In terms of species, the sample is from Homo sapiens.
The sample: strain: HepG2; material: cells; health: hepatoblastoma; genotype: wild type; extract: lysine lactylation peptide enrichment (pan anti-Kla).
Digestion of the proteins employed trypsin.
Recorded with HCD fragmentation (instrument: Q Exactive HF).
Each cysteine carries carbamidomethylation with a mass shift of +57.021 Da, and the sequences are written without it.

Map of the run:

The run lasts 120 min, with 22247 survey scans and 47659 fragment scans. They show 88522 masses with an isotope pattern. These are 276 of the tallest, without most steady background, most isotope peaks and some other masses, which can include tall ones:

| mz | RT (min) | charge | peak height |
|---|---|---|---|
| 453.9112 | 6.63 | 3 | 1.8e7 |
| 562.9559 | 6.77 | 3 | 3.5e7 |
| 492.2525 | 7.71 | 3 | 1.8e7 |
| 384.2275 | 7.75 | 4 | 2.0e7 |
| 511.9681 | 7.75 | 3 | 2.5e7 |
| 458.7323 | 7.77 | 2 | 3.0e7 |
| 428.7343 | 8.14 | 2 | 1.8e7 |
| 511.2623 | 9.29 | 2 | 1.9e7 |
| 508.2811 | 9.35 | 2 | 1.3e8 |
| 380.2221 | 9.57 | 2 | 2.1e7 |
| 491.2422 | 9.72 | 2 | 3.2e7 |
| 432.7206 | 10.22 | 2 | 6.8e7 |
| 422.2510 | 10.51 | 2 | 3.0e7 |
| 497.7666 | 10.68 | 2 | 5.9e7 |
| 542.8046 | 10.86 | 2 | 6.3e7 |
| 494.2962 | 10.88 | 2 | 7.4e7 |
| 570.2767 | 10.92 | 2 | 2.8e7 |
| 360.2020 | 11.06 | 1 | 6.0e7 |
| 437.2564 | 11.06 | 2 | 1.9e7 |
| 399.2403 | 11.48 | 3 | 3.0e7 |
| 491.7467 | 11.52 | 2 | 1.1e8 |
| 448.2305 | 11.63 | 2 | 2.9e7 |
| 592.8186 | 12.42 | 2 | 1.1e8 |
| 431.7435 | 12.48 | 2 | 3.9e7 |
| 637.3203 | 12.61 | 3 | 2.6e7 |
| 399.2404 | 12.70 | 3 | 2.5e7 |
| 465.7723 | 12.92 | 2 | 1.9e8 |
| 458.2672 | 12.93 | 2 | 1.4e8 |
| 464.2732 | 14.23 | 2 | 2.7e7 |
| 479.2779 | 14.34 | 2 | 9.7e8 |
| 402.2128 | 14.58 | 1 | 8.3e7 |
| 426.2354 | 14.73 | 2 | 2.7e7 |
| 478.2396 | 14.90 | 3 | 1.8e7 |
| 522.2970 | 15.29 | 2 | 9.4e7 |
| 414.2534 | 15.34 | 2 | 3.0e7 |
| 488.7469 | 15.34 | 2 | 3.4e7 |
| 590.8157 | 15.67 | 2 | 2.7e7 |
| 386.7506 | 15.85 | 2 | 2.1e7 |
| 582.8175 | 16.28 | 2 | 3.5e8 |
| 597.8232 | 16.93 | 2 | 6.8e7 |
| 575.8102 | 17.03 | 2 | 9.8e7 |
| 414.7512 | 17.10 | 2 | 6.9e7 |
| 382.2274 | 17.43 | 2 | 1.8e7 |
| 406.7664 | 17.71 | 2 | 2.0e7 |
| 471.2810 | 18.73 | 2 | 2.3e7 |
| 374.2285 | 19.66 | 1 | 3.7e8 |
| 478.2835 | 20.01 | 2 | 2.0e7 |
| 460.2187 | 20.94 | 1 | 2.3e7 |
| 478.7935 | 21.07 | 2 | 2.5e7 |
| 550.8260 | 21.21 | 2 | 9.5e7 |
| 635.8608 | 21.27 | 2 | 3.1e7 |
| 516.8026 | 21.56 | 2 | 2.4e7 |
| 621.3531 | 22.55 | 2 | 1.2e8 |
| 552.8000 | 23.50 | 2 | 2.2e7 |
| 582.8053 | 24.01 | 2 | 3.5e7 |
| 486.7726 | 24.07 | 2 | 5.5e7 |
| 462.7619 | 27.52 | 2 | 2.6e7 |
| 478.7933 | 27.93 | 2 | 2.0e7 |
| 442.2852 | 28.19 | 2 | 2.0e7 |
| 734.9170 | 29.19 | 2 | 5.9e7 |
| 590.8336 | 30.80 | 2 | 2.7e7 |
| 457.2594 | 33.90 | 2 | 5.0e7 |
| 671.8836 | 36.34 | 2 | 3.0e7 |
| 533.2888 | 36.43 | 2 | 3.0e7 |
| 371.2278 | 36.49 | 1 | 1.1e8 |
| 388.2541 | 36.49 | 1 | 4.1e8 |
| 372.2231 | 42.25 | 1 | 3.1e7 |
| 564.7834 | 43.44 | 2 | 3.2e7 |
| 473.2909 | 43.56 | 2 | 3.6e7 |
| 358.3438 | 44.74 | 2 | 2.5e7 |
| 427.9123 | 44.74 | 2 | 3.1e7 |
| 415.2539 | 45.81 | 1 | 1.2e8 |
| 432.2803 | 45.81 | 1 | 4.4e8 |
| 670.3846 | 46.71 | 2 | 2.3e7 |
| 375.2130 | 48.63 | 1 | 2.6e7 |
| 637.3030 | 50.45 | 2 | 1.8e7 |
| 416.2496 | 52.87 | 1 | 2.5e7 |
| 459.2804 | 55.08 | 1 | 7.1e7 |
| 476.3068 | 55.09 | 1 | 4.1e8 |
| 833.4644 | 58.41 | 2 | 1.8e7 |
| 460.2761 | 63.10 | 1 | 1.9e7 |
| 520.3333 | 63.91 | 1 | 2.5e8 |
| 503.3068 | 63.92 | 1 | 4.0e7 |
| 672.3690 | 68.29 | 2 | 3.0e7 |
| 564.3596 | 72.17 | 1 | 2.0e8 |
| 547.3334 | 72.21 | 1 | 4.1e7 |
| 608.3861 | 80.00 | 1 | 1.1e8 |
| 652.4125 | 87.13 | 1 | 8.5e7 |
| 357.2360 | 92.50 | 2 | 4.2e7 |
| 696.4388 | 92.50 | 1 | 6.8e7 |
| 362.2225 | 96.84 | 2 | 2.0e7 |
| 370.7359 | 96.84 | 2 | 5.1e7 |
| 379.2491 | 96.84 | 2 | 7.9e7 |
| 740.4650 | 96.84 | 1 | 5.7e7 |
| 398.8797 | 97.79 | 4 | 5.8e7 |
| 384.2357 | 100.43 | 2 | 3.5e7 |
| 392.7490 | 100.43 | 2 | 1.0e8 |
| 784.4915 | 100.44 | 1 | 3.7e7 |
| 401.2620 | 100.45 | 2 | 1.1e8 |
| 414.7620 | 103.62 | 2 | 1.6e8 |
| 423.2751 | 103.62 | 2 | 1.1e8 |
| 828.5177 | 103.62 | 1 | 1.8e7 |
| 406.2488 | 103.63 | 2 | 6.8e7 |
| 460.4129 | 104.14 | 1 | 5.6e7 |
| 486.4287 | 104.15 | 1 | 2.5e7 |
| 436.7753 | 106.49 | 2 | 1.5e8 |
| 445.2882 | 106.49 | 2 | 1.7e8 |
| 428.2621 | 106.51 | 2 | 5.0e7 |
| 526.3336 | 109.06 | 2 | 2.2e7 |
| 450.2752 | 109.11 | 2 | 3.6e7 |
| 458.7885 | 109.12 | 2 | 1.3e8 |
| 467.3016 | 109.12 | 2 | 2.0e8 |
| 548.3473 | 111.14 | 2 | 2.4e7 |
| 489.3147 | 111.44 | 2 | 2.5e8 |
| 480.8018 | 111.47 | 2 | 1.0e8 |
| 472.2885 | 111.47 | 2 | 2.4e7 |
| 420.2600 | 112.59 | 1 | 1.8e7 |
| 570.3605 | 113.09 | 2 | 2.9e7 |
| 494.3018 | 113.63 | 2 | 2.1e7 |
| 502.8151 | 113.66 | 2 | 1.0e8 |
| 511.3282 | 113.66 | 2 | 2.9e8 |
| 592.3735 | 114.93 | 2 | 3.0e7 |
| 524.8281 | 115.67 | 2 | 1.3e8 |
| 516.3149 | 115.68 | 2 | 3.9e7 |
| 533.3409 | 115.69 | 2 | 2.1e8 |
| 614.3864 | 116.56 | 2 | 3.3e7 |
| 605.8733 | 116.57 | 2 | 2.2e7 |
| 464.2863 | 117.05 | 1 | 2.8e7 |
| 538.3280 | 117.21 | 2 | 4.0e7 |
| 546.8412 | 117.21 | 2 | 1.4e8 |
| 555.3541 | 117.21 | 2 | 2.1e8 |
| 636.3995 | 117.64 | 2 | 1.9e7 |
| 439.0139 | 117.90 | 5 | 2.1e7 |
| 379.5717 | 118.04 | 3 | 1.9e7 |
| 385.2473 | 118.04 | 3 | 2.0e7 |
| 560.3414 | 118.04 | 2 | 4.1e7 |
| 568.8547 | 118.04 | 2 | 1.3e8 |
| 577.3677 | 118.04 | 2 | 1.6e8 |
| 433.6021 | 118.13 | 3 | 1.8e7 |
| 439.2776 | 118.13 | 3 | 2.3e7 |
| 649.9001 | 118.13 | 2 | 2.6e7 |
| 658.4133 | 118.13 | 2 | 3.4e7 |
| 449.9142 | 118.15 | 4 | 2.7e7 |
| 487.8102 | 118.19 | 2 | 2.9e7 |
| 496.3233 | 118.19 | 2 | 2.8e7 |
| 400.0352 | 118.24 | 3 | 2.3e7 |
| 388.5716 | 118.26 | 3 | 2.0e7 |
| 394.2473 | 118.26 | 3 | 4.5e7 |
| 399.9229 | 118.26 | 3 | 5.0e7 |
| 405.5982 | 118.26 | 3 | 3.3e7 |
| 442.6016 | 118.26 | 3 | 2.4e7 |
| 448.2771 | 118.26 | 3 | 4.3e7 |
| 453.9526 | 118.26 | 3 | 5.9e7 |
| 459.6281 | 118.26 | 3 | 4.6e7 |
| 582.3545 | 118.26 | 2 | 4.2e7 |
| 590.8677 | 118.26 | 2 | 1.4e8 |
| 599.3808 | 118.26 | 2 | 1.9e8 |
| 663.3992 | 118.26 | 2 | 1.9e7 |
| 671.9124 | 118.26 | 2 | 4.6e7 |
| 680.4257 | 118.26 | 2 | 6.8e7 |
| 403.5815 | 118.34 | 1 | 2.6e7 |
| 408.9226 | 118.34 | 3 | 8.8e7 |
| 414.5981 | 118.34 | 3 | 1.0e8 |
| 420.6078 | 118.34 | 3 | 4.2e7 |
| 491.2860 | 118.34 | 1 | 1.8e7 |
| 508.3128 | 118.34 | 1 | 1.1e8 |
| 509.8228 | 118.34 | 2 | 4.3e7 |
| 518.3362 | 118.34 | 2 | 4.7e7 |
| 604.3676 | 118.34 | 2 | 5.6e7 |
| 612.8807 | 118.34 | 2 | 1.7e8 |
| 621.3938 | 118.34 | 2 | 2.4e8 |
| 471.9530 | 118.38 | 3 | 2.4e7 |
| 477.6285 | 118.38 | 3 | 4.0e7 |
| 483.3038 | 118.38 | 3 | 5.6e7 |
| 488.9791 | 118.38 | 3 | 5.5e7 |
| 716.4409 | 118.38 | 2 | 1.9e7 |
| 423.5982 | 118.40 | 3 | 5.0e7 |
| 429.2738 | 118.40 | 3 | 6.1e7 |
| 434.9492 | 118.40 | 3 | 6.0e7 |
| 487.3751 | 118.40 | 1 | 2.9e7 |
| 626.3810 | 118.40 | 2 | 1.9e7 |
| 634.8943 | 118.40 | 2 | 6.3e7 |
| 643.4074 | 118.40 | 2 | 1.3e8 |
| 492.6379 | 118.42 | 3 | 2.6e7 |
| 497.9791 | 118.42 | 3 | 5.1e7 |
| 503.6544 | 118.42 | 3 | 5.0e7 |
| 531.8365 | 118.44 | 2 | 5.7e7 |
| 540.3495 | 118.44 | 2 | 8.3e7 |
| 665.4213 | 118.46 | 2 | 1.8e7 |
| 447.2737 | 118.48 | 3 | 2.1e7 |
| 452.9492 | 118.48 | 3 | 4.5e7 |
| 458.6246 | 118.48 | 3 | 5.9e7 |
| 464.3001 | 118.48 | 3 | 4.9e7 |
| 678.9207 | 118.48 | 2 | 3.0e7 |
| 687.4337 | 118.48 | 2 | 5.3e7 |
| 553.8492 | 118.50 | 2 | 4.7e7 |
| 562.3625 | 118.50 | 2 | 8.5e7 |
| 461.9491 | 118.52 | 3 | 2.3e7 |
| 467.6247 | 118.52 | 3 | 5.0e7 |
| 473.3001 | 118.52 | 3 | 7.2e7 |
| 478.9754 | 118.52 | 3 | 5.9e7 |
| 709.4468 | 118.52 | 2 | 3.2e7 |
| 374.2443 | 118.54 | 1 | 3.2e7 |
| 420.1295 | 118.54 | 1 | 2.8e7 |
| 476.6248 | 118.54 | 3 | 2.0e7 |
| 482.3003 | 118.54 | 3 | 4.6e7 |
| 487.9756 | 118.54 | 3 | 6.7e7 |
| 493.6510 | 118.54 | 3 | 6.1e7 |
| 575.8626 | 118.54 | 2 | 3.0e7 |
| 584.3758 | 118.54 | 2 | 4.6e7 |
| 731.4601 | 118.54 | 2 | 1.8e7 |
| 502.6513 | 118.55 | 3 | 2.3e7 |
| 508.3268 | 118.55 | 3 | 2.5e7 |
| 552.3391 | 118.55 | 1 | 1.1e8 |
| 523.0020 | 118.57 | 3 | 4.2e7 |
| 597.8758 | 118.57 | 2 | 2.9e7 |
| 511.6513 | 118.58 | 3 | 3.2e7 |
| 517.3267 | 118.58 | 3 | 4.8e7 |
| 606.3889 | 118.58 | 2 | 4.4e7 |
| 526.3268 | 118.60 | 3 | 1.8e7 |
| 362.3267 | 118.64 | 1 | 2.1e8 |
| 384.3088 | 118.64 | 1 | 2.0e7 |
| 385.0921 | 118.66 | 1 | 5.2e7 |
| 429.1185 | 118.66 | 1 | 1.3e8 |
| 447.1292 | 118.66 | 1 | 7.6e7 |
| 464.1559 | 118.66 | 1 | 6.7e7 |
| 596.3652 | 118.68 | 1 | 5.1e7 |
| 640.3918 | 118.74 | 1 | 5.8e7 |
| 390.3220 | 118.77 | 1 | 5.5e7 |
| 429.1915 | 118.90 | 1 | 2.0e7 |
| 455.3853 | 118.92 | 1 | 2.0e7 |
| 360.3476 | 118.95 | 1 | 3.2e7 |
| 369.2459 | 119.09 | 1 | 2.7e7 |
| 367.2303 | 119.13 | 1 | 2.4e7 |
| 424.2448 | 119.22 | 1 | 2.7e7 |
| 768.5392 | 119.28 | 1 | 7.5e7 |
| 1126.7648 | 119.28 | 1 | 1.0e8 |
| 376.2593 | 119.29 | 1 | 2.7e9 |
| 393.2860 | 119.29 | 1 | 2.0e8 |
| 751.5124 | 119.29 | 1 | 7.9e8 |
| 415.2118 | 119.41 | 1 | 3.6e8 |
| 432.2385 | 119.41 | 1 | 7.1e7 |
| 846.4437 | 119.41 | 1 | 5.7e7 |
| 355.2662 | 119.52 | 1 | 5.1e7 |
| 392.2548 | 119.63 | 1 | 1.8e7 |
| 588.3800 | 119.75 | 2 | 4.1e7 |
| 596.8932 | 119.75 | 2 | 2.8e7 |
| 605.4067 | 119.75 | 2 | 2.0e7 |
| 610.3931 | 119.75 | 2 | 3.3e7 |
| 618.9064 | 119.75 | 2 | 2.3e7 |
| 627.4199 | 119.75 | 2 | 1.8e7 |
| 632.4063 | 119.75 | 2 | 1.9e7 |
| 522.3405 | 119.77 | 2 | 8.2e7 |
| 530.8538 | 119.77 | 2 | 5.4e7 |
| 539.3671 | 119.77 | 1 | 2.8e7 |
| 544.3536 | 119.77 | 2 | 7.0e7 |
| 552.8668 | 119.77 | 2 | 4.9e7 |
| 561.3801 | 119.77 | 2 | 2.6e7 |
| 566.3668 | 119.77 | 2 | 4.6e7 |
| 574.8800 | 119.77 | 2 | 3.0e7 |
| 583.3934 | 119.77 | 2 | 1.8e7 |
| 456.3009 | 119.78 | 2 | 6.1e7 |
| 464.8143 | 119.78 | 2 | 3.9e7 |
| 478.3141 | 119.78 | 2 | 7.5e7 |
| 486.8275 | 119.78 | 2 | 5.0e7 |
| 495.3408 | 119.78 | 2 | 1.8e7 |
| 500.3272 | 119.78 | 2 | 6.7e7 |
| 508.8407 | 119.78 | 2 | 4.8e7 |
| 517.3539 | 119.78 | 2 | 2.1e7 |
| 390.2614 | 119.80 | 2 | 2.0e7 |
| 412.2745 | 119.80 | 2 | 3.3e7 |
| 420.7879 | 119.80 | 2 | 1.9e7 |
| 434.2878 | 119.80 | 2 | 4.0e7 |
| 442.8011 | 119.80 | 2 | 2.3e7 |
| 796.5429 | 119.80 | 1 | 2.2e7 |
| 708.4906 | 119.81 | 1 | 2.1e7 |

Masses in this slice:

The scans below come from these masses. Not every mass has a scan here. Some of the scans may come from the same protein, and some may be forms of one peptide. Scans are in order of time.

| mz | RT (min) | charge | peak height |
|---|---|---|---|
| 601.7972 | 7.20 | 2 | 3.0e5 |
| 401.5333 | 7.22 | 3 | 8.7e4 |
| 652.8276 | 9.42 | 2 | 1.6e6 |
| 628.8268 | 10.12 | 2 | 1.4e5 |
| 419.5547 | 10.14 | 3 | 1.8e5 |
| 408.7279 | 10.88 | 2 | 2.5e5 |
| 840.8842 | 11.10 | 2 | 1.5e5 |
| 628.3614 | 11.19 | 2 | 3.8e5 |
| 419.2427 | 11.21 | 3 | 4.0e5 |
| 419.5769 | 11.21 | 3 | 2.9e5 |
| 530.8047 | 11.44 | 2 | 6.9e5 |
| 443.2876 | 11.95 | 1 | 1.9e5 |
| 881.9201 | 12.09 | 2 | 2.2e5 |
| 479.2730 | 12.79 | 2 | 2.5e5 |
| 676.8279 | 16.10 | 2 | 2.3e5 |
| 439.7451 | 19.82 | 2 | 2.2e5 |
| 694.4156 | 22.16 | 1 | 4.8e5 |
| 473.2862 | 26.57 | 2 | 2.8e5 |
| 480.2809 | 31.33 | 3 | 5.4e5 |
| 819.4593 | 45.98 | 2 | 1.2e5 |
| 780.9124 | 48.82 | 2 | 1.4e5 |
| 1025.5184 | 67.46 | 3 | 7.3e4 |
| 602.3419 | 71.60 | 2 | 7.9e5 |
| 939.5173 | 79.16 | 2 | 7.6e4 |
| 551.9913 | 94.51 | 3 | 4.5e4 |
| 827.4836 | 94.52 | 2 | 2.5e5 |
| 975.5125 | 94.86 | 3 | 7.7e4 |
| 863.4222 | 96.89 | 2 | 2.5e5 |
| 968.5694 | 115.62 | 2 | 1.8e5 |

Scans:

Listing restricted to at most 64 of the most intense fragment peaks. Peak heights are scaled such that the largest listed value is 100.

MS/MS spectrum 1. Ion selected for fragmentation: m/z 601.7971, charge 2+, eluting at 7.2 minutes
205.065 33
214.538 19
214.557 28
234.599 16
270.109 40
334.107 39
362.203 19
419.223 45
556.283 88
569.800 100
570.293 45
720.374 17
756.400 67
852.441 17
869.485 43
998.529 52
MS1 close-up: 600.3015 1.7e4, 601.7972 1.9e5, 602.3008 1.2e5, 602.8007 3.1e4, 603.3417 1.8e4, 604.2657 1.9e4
Annotation: 362.20 is y3 +SQK | 419.22 is y4 +G | 556.28 is y5 +H | 756.40 is y6 +K[Lactyl] | 869.49 is y7 +L | 998.53 is y8 +E | 205.07 is b2 +GM[Oxidation] | 334.11 is b3 +E | 270.11 is b3-CH4SO | 569.80 is precursor-CH4SO^2+
Best hit: GM[Oxidation]ELK[Lactyl]HGSQK, probable

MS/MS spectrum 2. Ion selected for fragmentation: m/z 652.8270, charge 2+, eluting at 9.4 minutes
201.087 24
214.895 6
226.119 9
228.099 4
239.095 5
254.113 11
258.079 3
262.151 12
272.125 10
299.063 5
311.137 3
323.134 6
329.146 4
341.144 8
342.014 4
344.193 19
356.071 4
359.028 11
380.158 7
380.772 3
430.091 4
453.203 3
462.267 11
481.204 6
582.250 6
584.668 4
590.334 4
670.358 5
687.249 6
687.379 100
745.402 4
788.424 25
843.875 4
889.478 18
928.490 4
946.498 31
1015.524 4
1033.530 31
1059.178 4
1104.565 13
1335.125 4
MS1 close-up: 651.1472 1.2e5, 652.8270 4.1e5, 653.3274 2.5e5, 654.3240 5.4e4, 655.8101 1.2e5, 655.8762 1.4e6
Annotation: 262.15 is y2 +SR | 462.27 is y3 +K[Lactyl] | 687.38 is y5 +PQ | 788.42 is y6 +T | 889.48 is y7 +T | 946.50 is y8 +G | 1033.53 is y9 +S | 1104.57 is y10 +A | 201.09 is b2 +EA | 272.13 is b3 +A | 670.36 is y5-NH3 | 928.49 is y8-H2O | 1015.52 is y9-H2O | 254.11 is b3-H2O | 341.14 is b4-H2O | 226.12 is PQ internal
Best hit: EAASGTTPQK[Lactyl]SR, probable

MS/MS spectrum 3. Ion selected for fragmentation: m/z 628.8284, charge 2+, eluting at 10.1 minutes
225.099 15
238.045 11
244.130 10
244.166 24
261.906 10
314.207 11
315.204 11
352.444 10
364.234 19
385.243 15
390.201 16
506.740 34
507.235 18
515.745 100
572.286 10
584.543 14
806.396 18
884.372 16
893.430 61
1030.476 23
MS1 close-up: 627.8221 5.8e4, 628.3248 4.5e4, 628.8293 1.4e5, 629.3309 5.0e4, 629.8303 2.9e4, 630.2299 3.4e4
Annotation: 390.20 is y4 | 806.40 is y7 +SK[Lactyl]E | 893.43 is y8 +S | 1030.48 is y9 +H | 515.75 is y9^2+ | 572.29 is y10^2+ +L | 364.23 is b3 +LLH | 244.13 is y2-H2O | 506.74 is y9-H2O^2+ | 507.24 is y9-NH3^2+ | 225.10 is HS internal
Best hit: LLHSSK[Lactyl]EGADK, probable

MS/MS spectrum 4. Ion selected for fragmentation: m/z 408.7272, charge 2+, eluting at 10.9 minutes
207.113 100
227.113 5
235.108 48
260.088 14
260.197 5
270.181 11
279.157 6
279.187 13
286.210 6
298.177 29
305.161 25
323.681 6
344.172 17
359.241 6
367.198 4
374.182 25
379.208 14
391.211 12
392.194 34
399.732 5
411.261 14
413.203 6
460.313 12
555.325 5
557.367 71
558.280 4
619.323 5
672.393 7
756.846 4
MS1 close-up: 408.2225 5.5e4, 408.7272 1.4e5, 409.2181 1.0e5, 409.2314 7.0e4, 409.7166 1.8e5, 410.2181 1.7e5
Annotation: 260.20 is y2 +LK | 460.31 is y3 +K[Lactyl] | 557.37 is y4 +P | 279.19 is y4^2+ | 672.39 is y5 +D | 260.09 is b3 +SGD | 411.26 is PK[Lactyl]L internal | 413.20 is DPK[Lactyl] internal
Best hit: SGDPK[Lactyl]LK, probable

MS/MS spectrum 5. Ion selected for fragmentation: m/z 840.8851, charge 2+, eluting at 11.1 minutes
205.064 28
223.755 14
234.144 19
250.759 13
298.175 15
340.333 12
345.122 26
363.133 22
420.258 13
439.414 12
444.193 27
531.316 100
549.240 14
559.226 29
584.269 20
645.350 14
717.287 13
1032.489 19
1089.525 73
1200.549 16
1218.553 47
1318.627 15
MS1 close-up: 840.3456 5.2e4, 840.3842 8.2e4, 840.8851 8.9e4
Annotation: 234.14 is y2 +SK | 531.32 is y4 +PK[Lactyl] | 645.35 is y5 +N | 1032.49 is y9 | 1089.53 is y10 +G | 1218.55 is y11 +E | 205.06 is b2 +GM[Oxidation] | 363.13 is b4 +GT | 1200.55 is y11-H2O | 345.12 is b4-H2O | 444.19 is b5-H2O | 584.27 is b7-CH4SO | 298.18 is PK[Lactyl] internal
Best hit: GM[Oxidation]GTVEGGDQSNPK[Lactyl]SK via the M+1 peak, probable

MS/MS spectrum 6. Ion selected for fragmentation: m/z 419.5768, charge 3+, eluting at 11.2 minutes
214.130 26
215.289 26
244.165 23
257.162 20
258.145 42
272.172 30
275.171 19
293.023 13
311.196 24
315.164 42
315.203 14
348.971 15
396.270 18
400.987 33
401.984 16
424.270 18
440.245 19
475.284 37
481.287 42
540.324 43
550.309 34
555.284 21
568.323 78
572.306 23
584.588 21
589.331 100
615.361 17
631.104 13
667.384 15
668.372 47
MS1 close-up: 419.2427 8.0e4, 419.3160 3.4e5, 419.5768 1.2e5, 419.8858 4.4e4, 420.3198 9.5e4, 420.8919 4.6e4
Annotation: 275.17 is y2 +QK | 475.28 is y3 +K[Lactyl] | 589.33 is y4 +N | 214.13 is b2 +GR | 424.27 is b4 +PI | 481.29 is b5 +G | 568.32 is b6 +S | 667.38 is b7 +V | 257.16 is y2-H2O | 258.15 is y2-NH3 | 572.31 is y4-NH3 | 550.31 is b6-H2O | 396.27 is a4 | 540.32 is a6 | 315.16 is NK[Lactyl] internal
Best hit: GRPIGSVNK[Lactyl]QK via the M+1 peak, probable

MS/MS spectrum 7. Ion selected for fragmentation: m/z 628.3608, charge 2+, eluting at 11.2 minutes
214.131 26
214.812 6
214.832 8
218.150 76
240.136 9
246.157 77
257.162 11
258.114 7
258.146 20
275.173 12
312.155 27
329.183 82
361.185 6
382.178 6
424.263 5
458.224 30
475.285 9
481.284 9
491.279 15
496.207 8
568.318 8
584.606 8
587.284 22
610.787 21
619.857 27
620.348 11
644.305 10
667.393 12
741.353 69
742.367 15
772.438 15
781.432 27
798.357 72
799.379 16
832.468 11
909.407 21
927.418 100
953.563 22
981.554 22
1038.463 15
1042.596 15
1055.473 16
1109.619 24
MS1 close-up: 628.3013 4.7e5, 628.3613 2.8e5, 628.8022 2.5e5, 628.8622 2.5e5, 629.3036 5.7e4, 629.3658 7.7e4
Annotation: 275.17 is y2 +QK | 475.29 is y3 +K[Lactyl] | 832.47 is y7 | 1042.60 is y9 +PI | 214.13 is b2 +GR | 424.26 is b4 +PI | 481.28 is b5 +G | 568.32 is b6 +S | 667.39 is b7 +V | 781.43 is b8 +N | 981.55 is b9 +K[Lactyl] | 491.28 is b9^2+ | 1109.62 is b10 +Q | 257.16 is y2-H2O | 258.15 is y2-NH3 | 619.86 is precursor-NH3^2+
Best hit: GRPIGSVNK[Lactyl]QK, probable

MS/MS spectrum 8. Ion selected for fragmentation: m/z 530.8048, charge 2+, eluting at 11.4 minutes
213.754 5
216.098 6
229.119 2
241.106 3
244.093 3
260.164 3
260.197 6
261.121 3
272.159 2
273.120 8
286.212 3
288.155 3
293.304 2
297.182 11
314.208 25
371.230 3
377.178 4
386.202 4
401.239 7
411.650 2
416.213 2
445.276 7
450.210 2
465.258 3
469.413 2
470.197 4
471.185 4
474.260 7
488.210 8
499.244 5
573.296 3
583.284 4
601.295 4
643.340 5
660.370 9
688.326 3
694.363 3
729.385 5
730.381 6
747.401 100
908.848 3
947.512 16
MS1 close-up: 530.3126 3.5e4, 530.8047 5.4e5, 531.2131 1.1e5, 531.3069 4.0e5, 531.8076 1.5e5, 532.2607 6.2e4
Annotation: 260.20 is y2 +IK | 445.28 is y4 +GQ | 660.37 is y6 +QS | 747.40 is y7 +S | 947.51 is y8 +K[Lactyl] | 474.26 is y8^2+ | 314.21 is b2 +LK[Lactyl] | 401.24 is b3 +S | 371.23 is y3-NH3 | 643.34 is y6-NH3 | 729.39 is y7-H2O | 730.38 is y7-NH3 | 465.26 is y8-H2O^2+ | 297.18 is b2-NH3 | 286.21 is a2 | 216.10 is SQ internal | 273.12 is QSG internal | 288.16 is K[Lactyl]S internal | 386.20 is SGQI internal | 416.21 is K[Lactyl]SQ internal
Best hit: LK[Lactyl]SQSGQIK, favoured

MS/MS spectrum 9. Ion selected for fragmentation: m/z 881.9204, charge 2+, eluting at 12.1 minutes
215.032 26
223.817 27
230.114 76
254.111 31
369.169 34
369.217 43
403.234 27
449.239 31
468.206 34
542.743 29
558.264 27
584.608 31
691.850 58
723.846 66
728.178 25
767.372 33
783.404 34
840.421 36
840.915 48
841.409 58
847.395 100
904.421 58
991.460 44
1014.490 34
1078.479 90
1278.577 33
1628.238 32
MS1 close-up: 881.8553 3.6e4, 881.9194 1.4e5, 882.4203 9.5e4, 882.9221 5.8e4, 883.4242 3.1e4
Annotation: 449.24 is y4 | 847.40 is y8 | 904.42 is y9 +G | 991.46 is y10 +S | 1078.48 is y11 +S | 1278.58 is y12 +K[Lactyl] | 723.85 is y14^2+ +PA | 767.37 is y15^2+ +S | 230.11 is b2 +QT | 783.40 is y8-CH4SO | 840.42 is y9-CH4SO | 1014.49 is y11-CH4SO | 691.85 is y14-CH4SO^2+ | 468.21 is b5-NH3 | 841.41 is b8-H2O | 369.22 is PAK[Lactyl] internal
Best hit: QTSPAK[Lactyl]SSGPPGM[Oxidation]SSQK, probable

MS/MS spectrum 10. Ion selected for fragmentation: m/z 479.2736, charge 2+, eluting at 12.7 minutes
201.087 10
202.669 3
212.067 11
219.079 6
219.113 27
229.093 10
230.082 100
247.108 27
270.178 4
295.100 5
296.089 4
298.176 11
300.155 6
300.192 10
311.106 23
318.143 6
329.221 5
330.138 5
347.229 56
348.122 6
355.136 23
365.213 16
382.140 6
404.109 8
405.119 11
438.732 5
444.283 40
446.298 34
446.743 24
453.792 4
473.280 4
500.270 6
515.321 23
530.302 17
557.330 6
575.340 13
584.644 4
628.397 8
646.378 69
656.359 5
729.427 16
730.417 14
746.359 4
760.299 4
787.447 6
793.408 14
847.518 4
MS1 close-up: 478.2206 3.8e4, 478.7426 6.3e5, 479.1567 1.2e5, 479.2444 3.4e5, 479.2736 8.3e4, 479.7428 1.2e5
Annotation: 347.23 is y2 +K[Lactyl]K | 444.28 is y3 +P | 515.32 is y4 +A | 628.40 is y5 +I | 229.09 is b2 +NN | 330.14 is b3 +T | 329.22 is y2-H2O | 212.07 is b2-NH3 | 793.41 is b7-H2O
Best hit: NNTIAPK[Lactyl]K, favoured; NNTIAPKK[Lactyl], outside chance
Positional isomers that this scan does not fully resolve.

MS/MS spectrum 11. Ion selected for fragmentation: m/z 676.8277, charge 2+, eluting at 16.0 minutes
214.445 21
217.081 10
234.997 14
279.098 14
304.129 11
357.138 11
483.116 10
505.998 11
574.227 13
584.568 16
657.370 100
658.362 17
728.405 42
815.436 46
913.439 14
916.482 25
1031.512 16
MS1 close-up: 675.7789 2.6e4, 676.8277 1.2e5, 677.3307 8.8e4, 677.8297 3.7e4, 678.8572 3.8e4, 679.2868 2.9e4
Annotation: 657.37 is y5 | 728.41 is y6 +A | 815.44 is y7 +S | 916.48 is y8 +T | 1031.51 is y9 +D | 304.13 is b3-H2O | 217.08 is DT internal | 279.10 is YD internal
Best hit: ASYDTSAPNAK[Lactyl]R, uncertain

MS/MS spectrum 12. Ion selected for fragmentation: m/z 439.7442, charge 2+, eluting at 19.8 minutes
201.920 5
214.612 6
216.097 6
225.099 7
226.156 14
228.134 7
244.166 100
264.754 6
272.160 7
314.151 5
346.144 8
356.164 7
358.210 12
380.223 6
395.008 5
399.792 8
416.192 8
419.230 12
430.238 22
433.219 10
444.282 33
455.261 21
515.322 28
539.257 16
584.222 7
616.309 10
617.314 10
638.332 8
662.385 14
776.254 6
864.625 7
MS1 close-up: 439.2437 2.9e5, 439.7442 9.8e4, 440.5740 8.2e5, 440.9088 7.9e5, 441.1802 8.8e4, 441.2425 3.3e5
Annotation: 244.17 is y2 +PK | 444.28 is y3 +K[Lactyl] | 515.32 is y4 +A | 662.39 is y5 +F | 216.10 is b2 +QS | 226.16 is y2-H2O | 346.14 is b3-NH3 | 416.19 is b4-H2O | 616.31 is b5-H2O | 430.24 is precursor-H2O^2+ | 272.16 is AK[Lactyl] internal | 419.23 is FAK[Lactyl] internal | 617.31 is b5-H2O iso1
Best hit: QSFAK[Lactyl]PK via the M+1 peak, probable

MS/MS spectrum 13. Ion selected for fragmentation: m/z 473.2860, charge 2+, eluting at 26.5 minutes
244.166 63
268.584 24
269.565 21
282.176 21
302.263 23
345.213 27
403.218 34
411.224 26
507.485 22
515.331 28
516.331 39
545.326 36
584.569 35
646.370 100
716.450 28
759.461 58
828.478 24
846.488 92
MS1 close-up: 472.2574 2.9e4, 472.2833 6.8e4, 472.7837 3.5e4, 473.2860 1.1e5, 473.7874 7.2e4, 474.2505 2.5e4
Annotation: 244.17 is y2 +PK | 345.21 is y3 +T | 545.33 is y4 +K[Lactyl] | 646.37 is y5 +T | 759.46 is y6 +L | 846.49 is y7 +S | 828.48 is y7-H2O | 282.18 is b3-H2O | 403.22 is TK[Lactyl]T internal
Best hit: VSLTK[Lactyl]TPK, probable

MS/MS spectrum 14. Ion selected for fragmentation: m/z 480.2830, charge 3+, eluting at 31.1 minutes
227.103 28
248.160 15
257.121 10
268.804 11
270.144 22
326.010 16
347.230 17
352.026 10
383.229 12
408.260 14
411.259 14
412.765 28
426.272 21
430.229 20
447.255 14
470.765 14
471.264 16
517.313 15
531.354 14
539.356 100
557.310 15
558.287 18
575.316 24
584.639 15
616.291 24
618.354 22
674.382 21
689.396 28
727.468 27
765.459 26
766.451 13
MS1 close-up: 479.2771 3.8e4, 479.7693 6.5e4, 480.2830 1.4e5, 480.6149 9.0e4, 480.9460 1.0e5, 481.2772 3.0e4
Annotation: 248.16 is y2 +TK | 447.26 is y4 +QA | 575.32 is y5 +Q | 674.38 is y6 +V | 426.27 is b3 +KPK[Lactyl] | 539.36 is b4 +L | 765.46 is b6 +PE | 383.23 is b6^2+ | 430.23 is y4-NH3 | 557.31 is y5-H2O | 558.29 is y5-NH3 | 408.26 is b3-H2O | 227.10 is PE internal | 411.26 is PK[Lactyl]L internal
Best hit: KPK[Lactyl]LPEVQQATK, uncertain; K[Lactyl]PKLPEVQQATK, outside chance
Positional isomers that this scan does not fully resolve.

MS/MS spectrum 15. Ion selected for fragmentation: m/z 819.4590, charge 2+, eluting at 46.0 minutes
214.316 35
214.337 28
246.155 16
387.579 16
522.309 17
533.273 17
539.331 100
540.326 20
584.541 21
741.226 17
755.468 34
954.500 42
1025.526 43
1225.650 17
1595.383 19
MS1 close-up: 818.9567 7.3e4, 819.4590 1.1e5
Annotation: 246.16 is y2 +AR | 539.33 is y5 +PPV | 954.50 is y9 | 1025.53 is y10 +A | 1225.65 is y11 +K[Lactyl] | 522.31 is y5-NH3
Best hit: VLAQK[Lactyl]ASEAQPPVAR via the M+1 peak, uncertain

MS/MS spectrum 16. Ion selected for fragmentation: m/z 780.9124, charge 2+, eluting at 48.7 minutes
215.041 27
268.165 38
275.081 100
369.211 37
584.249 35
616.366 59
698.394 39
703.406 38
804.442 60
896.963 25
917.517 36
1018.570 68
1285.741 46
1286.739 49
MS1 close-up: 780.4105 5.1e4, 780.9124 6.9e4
Annotation: 616.37 is y5 | 703.41 is y6 +S | 804.44 is y7 +T | 917.52 is y8 +L | 1018.57 is y9 +T | 1285.74 is y12 +PAV | 275.08 is b2 +NC | 268.17 is PAV internal | 369.21 is PAK[Lactyl] internal | 1286.74 is y12 iso1
Best hit: NCPAVTLTSPAK[Lactyl]TK via the M+1 peak, outside chance

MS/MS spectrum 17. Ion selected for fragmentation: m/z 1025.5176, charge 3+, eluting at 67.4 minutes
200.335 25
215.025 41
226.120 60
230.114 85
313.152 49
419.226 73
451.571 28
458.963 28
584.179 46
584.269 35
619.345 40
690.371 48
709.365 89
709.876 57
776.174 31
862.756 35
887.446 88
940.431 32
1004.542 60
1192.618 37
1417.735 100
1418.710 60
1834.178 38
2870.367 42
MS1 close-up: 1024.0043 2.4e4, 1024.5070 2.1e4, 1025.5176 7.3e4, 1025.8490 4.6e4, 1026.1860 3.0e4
Annotation: 419.23 is y4 | 619.35 is y5 +K[Lactyl] | 690.37 is y6 +A | 1004.54 is y9 +SVQ | 1192.62 is y11 +ST | 1417.74 is y13 +PQ | 709.37 is y13^2+ | 887.45 is y17^2+ | 230.11 is b2 +TQ | 226.12 is QP internal | 313.15 is QPS internal
Best hit: TQPSSGVDSAVGTLPATSPQSTSVQAK[Lactyl]GTNK via the M+1 peak, uncertain

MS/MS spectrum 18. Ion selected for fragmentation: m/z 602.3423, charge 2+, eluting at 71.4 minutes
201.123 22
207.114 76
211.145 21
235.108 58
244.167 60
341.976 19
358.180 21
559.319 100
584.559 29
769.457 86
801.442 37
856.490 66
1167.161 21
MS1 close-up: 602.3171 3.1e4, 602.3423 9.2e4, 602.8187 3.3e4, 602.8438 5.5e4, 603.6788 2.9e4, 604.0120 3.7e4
Annotation: 559.32 is y4 | 769.46 is y6 +PI | 856.49 is y7 +S | 235.11 is b2 +SF | 207.11 is a2 | 201.12 is IS internal | 211.15 is PI internal
Best hit: SFISPIPSK[Lactyl]R, uncertain

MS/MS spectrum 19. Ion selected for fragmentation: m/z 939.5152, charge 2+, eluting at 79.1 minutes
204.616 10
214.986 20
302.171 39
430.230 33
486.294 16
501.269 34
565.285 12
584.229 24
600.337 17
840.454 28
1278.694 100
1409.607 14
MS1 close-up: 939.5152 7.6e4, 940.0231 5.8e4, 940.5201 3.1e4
Annotation: 486.29 is y4 | 840.45 is y7 +PQE | 1278.69 is y11 | 302.17 is b2 +TK[Lactyl] | 430.23 is b3 +Q | 501.27 is b4 +A | 600.34 is b5 +V
Best hit: TK[Lactyl]QAVPIVEPQEPEIK, uncertain

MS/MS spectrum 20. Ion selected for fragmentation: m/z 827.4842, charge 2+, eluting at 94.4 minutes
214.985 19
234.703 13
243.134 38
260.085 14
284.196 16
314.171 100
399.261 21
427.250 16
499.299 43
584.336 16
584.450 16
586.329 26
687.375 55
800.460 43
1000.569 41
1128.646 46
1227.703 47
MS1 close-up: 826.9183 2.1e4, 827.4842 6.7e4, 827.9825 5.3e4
Annotation: 499.30 is y4 | 586.33 is y5 +S | 687.38 is y6 +T | 800.46 is y7 +I | 1000.57 is y8 +K[Lactyl] | 1128.65 is y9 +Q | 1227.70 is y10 +V | 243.13 is b2 +LE | 314.17 is b3 +A | 427.25 is b4 +I | 399.26 is a4 | 284.20 is AIV internal
Best hit: LEAIVQK[Lactyl]ITSPNIR, probable

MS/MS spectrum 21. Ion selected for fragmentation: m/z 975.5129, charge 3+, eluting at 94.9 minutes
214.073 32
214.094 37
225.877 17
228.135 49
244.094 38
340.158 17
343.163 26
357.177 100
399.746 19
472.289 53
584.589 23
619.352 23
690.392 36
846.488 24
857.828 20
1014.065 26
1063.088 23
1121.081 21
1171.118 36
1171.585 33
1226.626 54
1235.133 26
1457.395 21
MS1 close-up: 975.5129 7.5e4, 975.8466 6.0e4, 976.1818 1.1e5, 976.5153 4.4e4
Annotation: 472.29 is y4 | 619.35 is y5 +F | 690.39 is y6 +A | 846.49 is y8 +GV | 1063.09 is y19^2+ | 1171.12 is y21^2+ +TD | 1235.13 is y22^2+ +Q | 228.14 is b2 +IN | 357.18 is b3 +E | 1226.63 is y22-NH3^2+ | 244.09 is NE internal | 343.16 is NEV internal
Best hit: INEVQTDVGVDTK[Lactyl]HQTLQGVAFPISR, outside chance

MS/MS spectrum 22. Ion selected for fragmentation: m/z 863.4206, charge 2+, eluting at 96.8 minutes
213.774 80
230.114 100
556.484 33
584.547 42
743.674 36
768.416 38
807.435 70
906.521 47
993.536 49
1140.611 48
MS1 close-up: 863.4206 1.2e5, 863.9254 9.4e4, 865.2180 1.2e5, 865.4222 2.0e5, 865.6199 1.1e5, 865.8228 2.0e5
Annotation: 807.44 is y6 | 906.52 is y7 +V | 993.54 is y8 +S | 1140.61 is y9 +F
Best hit: TPEEEFSVGDK[Lactyl]LFR, outside chance

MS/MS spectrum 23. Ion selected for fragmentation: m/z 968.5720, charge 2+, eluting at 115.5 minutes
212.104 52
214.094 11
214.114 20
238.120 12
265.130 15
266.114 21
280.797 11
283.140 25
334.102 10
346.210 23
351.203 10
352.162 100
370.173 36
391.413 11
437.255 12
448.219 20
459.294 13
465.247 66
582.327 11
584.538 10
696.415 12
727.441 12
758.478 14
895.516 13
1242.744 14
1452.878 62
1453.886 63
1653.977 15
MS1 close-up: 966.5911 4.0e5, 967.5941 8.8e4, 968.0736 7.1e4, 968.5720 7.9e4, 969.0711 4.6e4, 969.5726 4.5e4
Annotation: 346.21 is y3 +AQK | 459.29 is y4 +L | 758.48 is y6 +K[Lactyl]V | 1242.74 is y11 | 1452.88 is y13 +PL | 212.10 is b2 +NP | 283.14 is b3 +A | 370.17 is b4 +S | 265.13 is b3-H2O | 266.11 is b3-NH3 | 352.16 is b4-H2O | 465.25 is b5-H2O | 582.33 is PLTQAA internal | 1453.89 is y13 iso1
Best hit: NPASLPLTQAALK[Lactyl]VLAQK via the M+1 peak, uncertain

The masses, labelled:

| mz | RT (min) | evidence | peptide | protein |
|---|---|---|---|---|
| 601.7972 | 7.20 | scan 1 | GM[Oxidation]ELK[Lactyl]HGSQK | TCF20 |
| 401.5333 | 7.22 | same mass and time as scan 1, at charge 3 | GM[Oxidation]ELK[Lactyl]HGSQK | TCF20 |
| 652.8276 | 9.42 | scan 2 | EAASGTTPQK[Lactyl]SR | TCOF1 |
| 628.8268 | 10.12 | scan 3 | LLHSSK[Lactyl]EGADK | TCF20 |
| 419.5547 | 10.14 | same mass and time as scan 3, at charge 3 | LLHSSK[Lactyl]EGADK | TCF20 |
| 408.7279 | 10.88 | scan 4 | SGDPK[Lactyl]LK | ANKRD11 |
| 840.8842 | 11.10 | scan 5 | GM[Oxidation]GTVEGGDQSNPK[Lactyl]SK via the M+1 peak | TCOF1 |
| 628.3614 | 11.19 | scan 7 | GRPIGSVNK[Lactyl]QK | TCF20 |
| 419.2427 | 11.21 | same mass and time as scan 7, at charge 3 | GRPIGSVNK[Lactyl]QK | TCF20 |
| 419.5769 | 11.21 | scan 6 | GRPIGSVNK[Lactyl]QK via the M+1 peak | TCF20 |
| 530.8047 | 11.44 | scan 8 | LK[Lactyl]SQSGQIK (uncertain) | TCF20, if the peptide is right |
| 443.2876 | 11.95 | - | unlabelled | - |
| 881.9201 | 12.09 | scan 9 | QTSPAK[Lactyl]SSGPPGM[Oxidation]SSQK | TCF20 |
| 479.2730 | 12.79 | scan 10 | NNTIAPK[Lactyl]K (site uncertain) | ANKRD11 |
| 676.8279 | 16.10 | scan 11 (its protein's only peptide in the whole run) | ASYDTSAPNAK[Lactyl]R (only a guess) | METTL14, if the peptide is right (rests on one peptide) |
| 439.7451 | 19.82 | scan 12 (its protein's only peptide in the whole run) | QSFAK[Lactyl]PK via the M+1 peak | TWF1 (rests on one peptide) |
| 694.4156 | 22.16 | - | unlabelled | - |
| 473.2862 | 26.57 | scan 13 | VSLTK[Lactyl]TPK | ANKRD11 |
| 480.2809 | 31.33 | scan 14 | KPK[Lactyl]LPEVQQATK (only a guess) | TCOF1, if the peptide is right |
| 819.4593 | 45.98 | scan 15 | VLAQK[Lactyl]ASEAQPPVAR via the M+1 peak (only a guess) | TCOF1, if the peptide is right |
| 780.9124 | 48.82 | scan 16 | NCPAVTLTSPAK[Lactyl]TK via the M+1 peak (only a guess) | TCF20, if the peptide is right |
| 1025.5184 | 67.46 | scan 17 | TQPSSGVDSAVGTLPATSPQSTSVQAK[Lactyl]GTNK via the M+1 peak (only a guess) | TCOF1, if the peptide is right |
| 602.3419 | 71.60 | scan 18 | SFISPIPSK[Lactyl]R (only a guess) | TCF20, if the peptide is right |
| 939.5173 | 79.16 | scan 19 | TK[Lactyl]QAVPIVEPQEPEIK (only a guess) | TCF20, if the peptide is right |
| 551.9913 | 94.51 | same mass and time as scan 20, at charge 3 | LEAIVQK[Lactyl]ITSPNIR | TCF20 |
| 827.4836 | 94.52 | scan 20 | LEAIVQK[Lactyl]ITSPNIR | TCF20 |
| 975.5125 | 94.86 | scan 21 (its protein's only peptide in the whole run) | INEVQTDVGVDTK[Lactyl]HQTLQGVAFPISR (only a guess) | TWF1, if the peptide is right (rests on one peptide) |
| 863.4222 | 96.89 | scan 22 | TPEEEFSVGDK[Lactyl]LFR (only a guess) | ANKRD11, if the peptide is right |
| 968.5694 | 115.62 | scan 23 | NPASLPLTQAALK[Lactyl]VLAQK via the M+1 peak (only a guess) | TCOF1, if the peptide is right |

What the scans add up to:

- Scans 1, 3, 6, 7, 9 and 20: 5 peptides of Transcription factor 20 (TCF20, Q9UGU0). These scans cover residues 1174-1183, 1194-1210, 1284-1294, 1352-1365 and 1541-1551 of its 1960 residues. Scans 8, 16, 18 and 19 may belong here too.
- Scans 2 and 5: 2 peptides of Treacle protein (TCOF1, Q13428). These scans cover residues 1264-1275 and 1424-1439 of its 1488 residues. Scans 14, 15, 17 and 23 may belong here too.
- Scans 4, 10 and 13: 3 peptides of Ankyrin repeat domain-containing protein 11 (ANKRD11, Q6UB99). These scans cover residues 34-41, 394-401 and 1615-1621 of its 2663 residues. Scan 22 may belong here too.